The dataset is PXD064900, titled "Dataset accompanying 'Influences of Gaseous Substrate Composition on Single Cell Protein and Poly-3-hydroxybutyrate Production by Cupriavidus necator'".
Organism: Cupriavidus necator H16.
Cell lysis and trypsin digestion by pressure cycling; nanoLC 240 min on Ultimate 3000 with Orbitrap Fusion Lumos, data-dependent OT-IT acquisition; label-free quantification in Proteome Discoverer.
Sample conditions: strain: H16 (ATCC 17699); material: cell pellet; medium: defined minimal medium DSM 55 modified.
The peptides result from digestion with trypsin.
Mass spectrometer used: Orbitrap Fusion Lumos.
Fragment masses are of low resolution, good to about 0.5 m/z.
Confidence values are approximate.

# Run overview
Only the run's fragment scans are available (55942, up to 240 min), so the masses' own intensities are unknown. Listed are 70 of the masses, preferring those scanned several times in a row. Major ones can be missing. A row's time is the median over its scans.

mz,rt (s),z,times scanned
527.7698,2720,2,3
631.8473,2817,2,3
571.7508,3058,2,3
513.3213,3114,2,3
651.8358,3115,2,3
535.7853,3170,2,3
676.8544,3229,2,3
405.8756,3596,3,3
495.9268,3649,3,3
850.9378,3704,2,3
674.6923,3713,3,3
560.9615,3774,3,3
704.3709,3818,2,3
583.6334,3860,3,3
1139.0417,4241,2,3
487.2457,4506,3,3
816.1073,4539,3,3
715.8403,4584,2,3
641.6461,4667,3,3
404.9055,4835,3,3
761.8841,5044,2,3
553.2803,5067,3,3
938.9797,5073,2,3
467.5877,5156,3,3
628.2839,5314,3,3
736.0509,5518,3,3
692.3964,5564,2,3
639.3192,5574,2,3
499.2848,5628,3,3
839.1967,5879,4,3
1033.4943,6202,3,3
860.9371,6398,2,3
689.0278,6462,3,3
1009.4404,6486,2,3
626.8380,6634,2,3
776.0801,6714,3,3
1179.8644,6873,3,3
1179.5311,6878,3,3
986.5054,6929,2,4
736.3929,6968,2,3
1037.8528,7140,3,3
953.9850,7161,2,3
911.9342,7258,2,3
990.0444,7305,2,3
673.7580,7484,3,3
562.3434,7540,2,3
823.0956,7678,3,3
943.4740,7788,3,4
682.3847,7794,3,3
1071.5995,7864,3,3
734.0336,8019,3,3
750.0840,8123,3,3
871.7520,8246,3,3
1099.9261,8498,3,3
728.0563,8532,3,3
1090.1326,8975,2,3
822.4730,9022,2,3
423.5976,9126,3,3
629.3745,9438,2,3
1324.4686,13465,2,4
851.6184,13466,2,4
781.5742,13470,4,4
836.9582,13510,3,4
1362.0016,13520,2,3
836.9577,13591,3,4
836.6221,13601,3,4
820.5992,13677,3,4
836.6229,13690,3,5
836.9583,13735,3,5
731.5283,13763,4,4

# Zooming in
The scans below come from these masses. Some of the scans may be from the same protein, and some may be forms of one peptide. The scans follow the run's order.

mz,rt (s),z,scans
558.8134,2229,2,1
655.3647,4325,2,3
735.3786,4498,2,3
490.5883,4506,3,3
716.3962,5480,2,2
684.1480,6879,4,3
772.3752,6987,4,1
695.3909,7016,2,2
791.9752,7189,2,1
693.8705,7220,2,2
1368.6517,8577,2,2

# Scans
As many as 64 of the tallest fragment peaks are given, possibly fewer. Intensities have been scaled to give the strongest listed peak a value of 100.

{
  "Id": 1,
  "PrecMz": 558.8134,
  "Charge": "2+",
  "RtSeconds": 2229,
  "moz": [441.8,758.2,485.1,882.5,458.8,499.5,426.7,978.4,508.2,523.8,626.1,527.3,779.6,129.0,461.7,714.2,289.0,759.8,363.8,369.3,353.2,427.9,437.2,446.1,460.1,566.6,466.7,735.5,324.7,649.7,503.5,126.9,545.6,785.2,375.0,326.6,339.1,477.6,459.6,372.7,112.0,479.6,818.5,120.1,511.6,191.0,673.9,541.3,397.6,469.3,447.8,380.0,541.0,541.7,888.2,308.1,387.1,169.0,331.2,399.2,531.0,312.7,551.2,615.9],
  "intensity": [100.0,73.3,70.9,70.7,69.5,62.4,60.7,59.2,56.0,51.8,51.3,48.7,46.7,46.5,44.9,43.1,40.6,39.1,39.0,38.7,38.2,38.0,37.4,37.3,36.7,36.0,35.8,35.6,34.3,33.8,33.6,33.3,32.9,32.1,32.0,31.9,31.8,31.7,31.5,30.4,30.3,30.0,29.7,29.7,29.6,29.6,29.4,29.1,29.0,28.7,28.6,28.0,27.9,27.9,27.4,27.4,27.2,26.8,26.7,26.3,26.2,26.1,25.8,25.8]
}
Assigned peaks: no ion series assigned
Proposed sequence: no reliable match

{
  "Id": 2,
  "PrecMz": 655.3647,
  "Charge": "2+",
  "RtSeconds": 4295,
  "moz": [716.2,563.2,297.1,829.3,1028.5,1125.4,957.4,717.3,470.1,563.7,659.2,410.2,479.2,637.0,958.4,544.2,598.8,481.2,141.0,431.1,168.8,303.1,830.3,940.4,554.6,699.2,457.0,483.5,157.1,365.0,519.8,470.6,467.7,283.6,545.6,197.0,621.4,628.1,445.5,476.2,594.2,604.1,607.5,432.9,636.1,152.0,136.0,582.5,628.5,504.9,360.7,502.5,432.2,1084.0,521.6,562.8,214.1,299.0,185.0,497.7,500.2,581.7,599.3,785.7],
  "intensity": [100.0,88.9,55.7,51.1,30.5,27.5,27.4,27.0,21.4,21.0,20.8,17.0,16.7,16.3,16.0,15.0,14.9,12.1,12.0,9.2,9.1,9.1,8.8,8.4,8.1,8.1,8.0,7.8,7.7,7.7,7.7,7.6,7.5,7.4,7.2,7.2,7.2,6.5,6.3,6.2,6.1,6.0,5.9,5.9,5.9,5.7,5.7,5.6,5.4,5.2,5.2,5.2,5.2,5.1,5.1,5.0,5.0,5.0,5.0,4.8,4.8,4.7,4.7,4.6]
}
Assigned peaks:
  303.1 y2
  431.1 y3
  544.2 y4
  659.2 y5
  716.2 y6
  829.3 y7
  957.4 y8
  479.2 y8++
  1028.5 y9
  1125.4 y10
  563.2 y10++
  598.8 y11++
  185.0 b2
  481.2 b5
  594.2 b6
  699.2 y6-NH3
  940.4 y8-NH3
  470.1 y8-H2O++
  717.3 y6 iso1
  830.3 y7 iso1
  958.4 y8 iso1
Proposed sequence: IAPAQLGDIQQR
Estimated probability: 99%
From: Poly(3-hydroxyalkanoate) polymerase subunit PhaC (phaC, P23608)

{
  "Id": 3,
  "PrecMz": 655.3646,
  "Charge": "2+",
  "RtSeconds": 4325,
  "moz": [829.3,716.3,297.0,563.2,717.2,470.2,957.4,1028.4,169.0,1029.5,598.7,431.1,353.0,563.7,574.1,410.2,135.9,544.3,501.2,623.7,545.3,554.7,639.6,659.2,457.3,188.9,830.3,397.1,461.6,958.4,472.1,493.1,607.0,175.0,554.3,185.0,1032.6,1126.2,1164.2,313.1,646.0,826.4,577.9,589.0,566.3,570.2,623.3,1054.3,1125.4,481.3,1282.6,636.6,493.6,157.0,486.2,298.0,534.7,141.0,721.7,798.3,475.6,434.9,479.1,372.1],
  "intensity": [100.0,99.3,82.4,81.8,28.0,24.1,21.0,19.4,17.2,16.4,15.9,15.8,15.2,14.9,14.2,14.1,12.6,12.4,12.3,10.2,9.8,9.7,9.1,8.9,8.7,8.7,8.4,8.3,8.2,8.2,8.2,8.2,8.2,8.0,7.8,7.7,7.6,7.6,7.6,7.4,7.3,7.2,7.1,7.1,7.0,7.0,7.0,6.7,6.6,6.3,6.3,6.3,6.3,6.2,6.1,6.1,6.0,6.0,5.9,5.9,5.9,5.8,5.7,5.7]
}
The same precursor as scan 2. Recurring here: that scan's y6, y7, y8, y8++, y9, y10, y10++ and y11++.
Assigned peaks:
  175.0 y1
  431.1 y3
  544.3 y4
  659.2 y5
  716.3 y6
  829.3 y7
  957.4 y8
  479.1 y8++
  1028.4 y9
  1125.4 y10
  563.2 y10++
  598.7 y11++
  185.0 b2
  353.0 b4
  481.3 b5
  470.2 y8-H2O++
  566.3 a6
  623.3 a7
  717.2 y6 iso1
  830.3 y7 iso1
  958.4 y8 iso1
Proposed sequence: IAPAQLGDIQQR
Estimated probability: 99%
From: Poly(3-hydroxyalkanoate) polymerase subunit PhaC (phaC, P23608)

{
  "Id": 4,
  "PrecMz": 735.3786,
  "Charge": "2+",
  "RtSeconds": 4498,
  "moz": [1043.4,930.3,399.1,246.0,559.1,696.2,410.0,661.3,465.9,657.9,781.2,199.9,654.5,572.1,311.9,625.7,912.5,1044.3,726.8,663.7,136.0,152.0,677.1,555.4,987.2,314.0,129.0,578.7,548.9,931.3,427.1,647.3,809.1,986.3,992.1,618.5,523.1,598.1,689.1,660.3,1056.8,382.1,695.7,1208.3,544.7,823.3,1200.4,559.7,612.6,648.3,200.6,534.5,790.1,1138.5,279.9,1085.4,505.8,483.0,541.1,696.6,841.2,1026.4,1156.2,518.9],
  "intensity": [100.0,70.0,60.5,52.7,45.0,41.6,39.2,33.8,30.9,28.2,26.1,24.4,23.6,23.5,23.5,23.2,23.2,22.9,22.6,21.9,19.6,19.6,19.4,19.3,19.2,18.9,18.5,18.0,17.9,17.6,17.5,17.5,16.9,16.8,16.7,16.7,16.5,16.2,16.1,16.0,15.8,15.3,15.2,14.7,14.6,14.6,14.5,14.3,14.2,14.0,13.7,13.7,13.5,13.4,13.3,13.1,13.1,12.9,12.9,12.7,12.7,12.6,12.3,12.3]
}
Assigned peaks:
  559.1 y5
  696.2 y6
  930.3 y8
  465.9 y8++
  1043.4 y9
  578.7 y10++
  129.0 b2
  199.9 b3
  314.0 b4
  427.1 b5
  1026.4 y9-NH3
  1138.5 y10-H2O
  410.0 b5-NH3
  399.1 a5
  931.3 y8 iso1
  1044.3 y9 iso1
Proposed sequence: AGANLISFHPEASR
Estimated probability: 70%
Alternatives: AGANIISFHPEASR, probability 30%
The sequence fits with Ile and with Leu.
From: Ribulose-phosphate 3-epimerase 1 (rpe1, P40117) (or a close relative)

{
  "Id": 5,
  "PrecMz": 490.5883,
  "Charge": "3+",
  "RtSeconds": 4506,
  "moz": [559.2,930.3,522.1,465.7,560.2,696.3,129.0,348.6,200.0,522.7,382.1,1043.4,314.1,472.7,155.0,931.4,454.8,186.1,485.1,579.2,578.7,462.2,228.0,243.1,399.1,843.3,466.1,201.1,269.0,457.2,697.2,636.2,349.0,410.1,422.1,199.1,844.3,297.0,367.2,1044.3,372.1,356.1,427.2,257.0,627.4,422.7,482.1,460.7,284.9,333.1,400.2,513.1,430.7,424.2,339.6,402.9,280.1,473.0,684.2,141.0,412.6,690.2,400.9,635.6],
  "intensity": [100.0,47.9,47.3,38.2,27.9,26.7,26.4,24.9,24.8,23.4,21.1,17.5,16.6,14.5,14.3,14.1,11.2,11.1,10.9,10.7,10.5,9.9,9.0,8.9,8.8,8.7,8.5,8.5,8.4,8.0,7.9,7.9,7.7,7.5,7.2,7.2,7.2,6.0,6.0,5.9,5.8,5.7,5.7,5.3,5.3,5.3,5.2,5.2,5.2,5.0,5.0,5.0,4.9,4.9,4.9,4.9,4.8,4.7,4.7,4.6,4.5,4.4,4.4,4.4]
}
Assigned peaks:
  333.1 y3
  462.2 y4
  559.2 y5
  280.1 y5++
  696.3 y6
  843.3 y7
  422.1 y7++
  930.3 y8
  465.7 y8++
  1043.4 y9
  522.1 y9++
  579.2 y10++
  129.0 b2
  200.0 b3
  314.1 b4
  427.2 b5
  297.0 b4-NH3
  410.1 b5-NH3
  348.6 y9+++ or y6++
  560.2 y5 iso1
  697.2 y6 iso1
  931.4 y8 iso1
  1044.3 y9 iso1
Proposed sequence: AGANLISFHPEASR
Estimated probability: 70%
Alternatives: AGANIISFHPEASR, probability 30%
The sequence fits with Ile and with Leu.
From: Ribulose-phosphate 3-epimerase 1 (rpe1, P40117) (or a close relative)

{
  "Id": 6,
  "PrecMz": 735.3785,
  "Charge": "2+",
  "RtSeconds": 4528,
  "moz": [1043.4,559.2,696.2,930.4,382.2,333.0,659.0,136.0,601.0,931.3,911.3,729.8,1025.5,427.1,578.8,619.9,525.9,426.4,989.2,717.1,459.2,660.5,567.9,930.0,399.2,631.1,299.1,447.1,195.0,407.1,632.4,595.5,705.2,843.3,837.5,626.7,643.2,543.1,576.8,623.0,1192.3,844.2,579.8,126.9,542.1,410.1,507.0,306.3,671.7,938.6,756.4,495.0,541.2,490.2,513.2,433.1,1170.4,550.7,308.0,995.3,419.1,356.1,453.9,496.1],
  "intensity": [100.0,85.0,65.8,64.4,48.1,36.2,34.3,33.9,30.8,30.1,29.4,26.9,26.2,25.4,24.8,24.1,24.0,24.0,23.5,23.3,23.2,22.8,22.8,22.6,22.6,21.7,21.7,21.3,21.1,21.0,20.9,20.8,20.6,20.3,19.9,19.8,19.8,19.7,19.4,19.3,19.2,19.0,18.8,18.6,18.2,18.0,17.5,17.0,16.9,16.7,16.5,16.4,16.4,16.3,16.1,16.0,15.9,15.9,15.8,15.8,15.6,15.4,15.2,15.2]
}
Assigned peaks:
  333.0 y3
  559.2 y5
  696.2 y6
  843.3 y7
  930.4 y8
  1043.4 y9
  578.8 y10++
  427.1 b5
  911.3 b9
  541.2 y5-H2O
  542.1 y5-NH3
  410.1 b5-NH3
  756.4 b8-H2O
  399.2 a5
  931.3 y8 iso1
Proposed sequence: AGANLISFHPEASR
Estimated probability: 70%
Alternatives: AGANIISFHPEASR, probability 30%
The sequence fits with Ile and with Leu.
From: Ribulose-phosphate 3-epimerase 1 (rpe1, P40117) (or a close relative)

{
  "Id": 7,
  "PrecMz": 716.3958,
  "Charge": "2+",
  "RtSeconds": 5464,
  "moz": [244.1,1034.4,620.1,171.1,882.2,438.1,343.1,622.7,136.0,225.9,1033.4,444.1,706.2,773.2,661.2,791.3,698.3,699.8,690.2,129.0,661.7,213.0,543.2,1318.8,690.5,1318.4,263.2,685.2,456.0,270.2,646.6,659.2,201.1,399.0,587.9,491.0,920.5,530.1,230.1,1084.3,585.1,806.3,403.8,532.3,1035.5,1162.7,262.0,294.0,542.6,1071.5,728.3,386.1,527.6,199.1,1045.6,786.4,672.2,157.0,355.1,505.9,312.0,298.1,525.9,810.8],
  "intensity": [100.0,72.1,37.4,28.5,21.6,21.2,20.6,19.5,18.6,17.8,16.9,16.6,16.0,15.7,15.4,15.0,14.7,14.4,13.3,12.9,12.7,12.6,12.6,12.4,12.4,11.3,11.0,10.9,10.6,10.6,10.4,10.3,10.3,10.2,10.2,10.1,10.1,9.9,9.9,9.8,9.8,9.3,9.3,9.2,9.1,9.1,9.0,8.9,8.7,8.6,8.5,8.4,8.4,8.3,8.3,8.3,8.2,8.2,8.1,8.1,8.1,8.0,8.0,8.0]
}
Assigned peaks:
  244.1 y2
  343.1 y3
  444.1 y4
  543.2 y5
  690.2 y6
  791.3 y7
  920.5 y8
  1034.4 y9
  1162.7 y10
  1318.8 y12
  171.1 b2
  270.2 b3
  129.0 y1-H2O
  1071.5 b10-H2O
  1035.5 y9 iso1
Proposed sequence: IGVQNETFVTVPK
Estimated probability: 99%
From: serine-type D-Ala-D-Ala carboxypeptidase (dac, Q0KEW8)

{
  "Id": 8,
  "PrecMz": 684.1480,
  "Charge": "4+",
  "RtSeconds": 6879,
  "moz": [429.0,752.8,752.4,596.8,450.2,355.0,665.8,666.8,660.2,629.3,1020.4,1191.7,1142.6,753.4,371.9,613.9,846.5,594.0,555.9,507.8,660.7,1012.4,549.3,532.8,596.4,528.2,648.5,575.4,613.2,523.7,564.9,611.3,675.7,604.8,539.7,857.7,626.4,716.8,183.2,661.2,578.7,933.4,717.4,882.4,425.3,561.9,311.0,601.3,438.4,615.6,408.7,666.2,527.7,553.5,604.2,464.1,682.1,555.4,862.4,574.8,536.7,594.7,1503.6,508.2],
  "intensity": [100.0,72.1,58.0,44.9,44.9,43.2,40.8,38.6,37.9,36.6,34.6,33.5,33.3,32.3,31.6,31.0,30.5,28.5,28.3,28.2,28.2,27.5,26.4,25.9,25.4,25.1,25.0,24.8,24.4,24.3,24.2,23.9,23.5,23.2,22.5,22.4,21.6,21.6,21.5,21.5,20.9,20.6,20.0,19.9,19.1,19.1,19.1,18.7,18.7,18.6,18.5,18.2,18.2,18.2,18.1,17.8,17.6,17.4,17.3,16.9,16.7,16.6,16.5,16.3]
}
Assigned peaks:
  450.2 y4
  549.3 y5
  862.4 y8
  933.4 y9
  1020.4 y10
  615.6 y12++
  438.4 b4
  604.2 b10++
  660.7 b11++
  716.8 b12++
  752.8 b13++
  857.7 b15++
  601.3 b16+++
  1142.6 b21++
Proposed sequence: LKPVLERQELLIAPISAGQQVGM[+15.9949]VK
Estimated probability: 90%
From: serine-type D-Ala-D-Ala carboxypeptidase (dac, Q0KEW8)

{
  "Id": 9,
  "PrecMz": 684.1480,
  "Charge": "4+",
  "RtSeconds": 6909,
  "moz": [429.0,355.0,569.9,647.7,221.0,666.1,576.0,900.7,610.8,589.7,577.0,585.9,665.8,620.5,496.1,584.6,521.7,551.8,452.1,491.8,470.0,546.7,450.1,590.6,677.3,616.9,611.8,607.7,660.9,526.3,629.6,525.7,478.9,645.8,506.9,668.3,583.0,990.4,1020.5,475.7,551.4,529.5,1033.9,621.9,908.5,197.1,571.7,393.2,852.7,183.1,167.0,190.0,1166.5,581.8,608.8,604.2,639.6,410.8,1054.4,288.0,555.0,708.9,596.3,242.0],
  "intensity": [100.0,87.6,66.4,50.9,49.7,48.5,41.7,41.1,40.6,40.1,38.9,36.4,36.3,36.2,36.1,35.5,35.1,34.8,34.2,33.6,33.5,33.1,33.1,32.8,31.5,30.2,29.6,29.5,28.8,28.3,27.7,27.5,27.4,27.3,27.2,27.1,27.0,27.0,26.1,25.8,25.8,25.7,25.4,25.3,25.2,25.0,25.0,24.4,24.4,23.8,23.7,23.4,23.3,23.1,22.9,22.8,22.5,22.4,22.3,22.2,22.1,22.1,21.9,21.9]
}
Same precursor as scan 8. Recurring here: that scan's b10++, y4 and y10.
Assigned peaks:
  393.2 y3
  197.1 y3++
  450.1 y4
  677.3 y6
  1020.5 y10
  242.0 b2
  551.4 b5
  604.2 b10++
Proposed sequence: LKPVLERQELLIAPISAGQQVGM[+15.9949]VK
Estimated probability: 90%
From: serine-type D-Ala-D-Ala carboxypeptidase (dac, Q0KEW8)

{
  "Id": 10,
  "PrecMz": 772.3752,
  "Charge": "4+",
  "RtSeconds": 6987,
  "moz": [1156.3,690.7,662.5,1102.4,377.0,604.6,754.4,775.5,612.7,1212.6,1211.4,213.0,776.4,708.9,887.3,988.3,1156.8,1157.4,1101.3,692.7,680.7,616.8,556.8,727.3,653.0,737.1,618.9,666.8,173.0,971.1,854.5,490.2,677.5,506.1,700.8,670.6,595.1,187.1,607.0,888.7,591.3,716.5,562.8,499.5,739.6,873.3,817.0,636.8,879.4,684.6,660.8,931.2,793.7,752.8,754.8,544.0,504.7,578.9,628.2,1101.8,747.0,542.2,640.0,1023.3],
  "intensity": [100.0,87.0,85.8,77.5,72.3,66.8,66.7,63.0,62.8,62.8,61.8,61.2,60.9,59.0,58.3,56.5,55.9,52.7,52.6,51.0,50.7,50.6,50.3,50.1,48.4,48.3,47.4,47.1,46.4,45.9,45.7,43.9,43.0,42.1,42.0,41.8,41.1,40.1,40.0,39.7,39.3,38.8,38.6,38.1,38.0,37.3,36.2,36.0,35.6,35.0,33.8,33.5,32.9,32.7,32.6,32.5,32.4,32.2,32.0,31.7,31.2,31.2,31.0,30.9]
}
Assigned peaks:
  377.0 y3
  490.2 y4
  591.3 y5
  775.5 y7
  887.3 y16++
  931.2 b8
  988.3 b9
  1101.3 b10
  1156.3 b21++
Proposed sequence: NTHFTNTDGIPDPNHYTTAVDLATLTTR
Estimated probability: 90%
From: serine-type D-Ala-D-Ala carboxypeptidase (dac, Q0KEW8)

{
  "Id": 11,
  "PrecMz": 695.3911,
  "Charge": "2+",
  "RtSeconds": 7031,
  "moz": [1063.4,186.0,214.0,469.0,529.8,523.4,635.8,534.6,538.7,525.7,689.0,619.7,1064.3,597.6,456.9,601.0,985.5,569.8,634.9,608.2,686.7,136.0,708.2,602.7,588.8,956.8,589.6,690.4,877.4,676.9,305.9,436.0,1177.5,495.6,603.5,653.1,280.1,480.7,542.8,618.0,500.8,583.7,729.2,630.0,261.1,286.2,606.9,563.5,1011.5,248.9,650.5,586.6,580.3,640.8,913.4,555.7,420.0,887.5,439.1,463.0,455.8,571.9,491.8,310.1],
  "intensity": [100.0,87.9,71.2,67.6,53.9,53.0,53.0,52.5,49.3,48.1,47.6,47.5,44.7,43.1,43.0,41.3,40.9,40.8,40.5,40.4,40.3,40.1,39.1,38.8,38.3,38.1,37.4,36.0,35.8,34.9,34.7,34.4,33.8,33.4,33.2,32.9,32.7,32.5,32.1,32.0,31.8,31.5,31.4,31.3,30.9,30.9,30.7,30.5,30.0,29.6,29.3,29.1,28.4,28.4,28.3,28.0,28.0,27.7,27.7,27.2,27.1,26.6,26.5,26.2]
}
Assigned peaks:
  608.2 y5
  602.7 y11++
  469.0 b5
  186.0 b2 or y2-H2O
  136.0 Y immonium
Proposed sequence: GQVLATPDIYKGK
Estimated probability: 15%
Alternatives: NVIGELQLVYNK, probability 10%; something unlisted, probability 75%
More than one peptide fits the precursor and some of the fragments.
From: serine-type D-Ala-D-Ala carboxypeptidase (dac, Q0KEW8), if the peptide is right

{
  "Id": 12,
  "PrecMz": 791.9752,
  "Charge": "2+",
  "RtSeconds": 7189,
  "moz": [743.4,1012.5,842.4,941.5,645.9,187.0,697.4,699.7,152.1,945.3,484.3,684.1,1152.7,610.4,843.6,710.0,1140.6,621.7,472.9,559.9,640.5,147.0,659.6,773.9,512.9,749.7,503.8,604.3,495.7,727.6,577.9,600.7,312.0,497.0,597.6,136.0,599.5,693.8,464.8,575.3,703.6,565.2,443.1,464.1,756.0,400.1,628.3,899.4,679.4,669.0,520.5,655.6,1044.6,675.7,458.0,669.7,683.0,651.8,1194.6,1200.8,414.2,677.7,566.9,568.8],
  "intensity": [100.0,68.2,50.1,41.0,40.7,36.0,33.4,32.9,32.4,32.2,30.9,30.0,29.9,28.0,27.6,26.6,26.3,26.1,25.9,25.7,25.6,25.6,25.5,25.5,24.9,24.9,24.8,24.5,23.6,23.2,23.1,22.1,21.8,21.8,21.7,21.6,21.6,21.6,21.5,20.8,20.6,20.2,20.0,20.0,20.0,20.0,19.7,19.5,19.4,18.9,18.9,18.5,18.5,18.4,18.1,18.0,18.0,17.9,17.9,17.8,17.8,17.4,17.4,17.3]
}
Assigned peaks:
  147.0 y1
  743.4 y7
  842.4 y8
  941.5 y9
  1012.5 y10
  1140.6 y11
  443.1 b4
  187.0 a2
  628.3 y6-H2O or y12++
Proposed sequence: LTLDQAVVPTSVVLK
Estimated probability: 99%
From: serine-type D-Ala-D-Ala carboxypeptidase (dac, Q0KEW8)

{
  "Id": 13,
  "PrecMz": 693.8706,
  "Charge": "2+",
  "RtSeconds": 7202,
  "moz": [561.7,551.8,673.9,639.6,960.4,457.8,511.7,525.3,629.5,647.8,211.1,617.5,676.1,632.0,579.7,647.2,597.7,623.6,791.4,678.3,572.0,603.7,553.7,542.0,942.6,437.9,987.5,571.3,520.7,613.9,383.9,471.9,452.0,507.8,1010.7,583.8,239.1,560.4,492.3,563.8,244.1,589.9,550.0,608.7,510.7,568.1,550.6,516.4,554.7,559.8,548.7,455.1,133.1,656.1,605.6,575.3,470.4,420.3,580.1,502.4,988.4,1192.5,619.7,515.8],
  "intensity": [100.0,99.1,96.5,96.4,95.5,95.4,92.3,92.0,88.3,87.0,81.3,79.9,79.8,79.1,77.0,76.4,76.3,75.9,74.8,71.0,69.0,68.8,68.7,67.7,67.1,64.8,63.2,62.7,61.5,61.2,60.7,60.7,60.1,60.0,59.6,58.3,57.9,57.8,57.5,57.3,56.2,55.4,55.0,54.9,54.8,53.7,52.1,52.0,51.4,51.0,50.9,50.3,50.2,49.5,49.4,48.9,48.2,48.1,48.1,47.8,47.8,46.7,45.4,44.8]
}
Assigned peaks: no ion series assigned
Proposed sequence: unknown

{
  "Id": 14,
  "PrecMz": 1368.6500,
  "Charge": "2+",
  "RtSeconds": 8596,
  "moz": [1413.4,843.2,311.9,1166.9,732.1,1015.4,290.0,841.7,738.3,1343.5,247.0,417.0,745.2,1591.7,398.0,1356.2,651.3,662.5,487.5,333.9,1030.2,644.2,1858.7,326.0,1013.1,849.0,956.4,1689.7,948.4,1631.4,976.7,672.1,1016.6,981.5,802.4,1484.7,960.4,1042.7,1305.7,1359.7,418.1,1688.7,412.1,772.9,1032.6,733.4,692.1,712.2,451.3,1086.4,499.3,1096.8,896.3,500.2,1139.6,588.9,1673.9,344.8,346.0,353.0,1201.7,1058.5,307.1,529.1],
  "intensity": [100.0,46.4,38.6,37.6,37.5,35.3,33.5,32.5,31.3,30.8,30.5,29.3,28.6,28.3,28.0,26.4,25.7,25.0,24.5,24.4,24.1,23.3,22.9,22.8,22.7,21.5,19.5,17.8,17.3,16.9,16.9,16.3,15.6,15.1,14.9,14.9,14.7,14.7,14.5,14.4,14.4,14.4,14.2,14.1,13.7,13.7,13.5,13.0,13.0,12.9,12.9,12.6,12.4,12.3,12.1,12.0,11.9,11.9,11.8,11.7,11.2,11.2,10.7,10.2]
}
Assigned peaks:
  451.3 y3
  651.3 y5
  738.3 y6
  1015.4 y9
  1201.7 y11
  1413.4 y13
  1484.7 y14
  1688.7 y16
  1858.7 y18
  733.4 b8
  948.4 b11
  398.0 b5-H2O
  644.2 b7-H2O
  1689.7 y16 iso1
Proposed sequence: AGADTFVAGSAVFGAPDADGGYSSILYR selected as M+1
Estimated probability: 90%
From: Ribulose-phosphate 3-epimerase 1 (rpe1, P40117)

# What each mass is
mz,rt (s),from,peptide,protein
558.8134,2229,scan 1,unassigned,-
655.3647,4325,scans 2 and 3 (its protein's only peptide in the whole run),IAPAQLGDIQQR,phaC (rests on one peptide)
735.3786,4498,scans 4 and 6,AGANLISFHPEASR (I or L uncertain),rpe1 (or a close relative)
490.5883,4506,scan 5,AGANLISFHPEASR (I or L uncertain),rpe1 (or a close relative)
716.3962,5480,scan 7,IGVQNETFVTVPK,dac
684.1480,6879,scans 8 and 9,LKPVLERQELLIAPISAGQQVGM[+15.9949]VK,dac
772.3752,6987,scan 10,NTHFTNTDGIPDPNHYTTAVDLATLTTR,dac
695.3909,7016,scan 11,GQVLATPDIYKGK (only a guess),"dac, if the peptide is right"
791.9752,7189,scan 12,LTLDQAVVPTSVVLK,dac
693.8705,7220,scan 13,unassigned,-
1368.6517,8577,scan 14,AGADTFVAGSAVFGAPDADGGYSSILYR selected as M+1,rpe1

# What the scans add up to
- Scans 4, 5, 6 and 14: 2 peptides of Ribulose-phosphate 3-epimerase 1 (rpe1, P40117). These scans cover residues 95-108 and 206-233 of its 241 residues. 1 of the peptides could also come from a close relative.
- Scans 7, 8, 9, 10 and 12: 4 peptides of serine-type D-Ala-D-Ala carboxypeptidase (dac, Q0KEW8). These scans cover residues 89-103, 166-193, 318-330 and 336-360 of its 399 residues. Scan 11 may belong here too.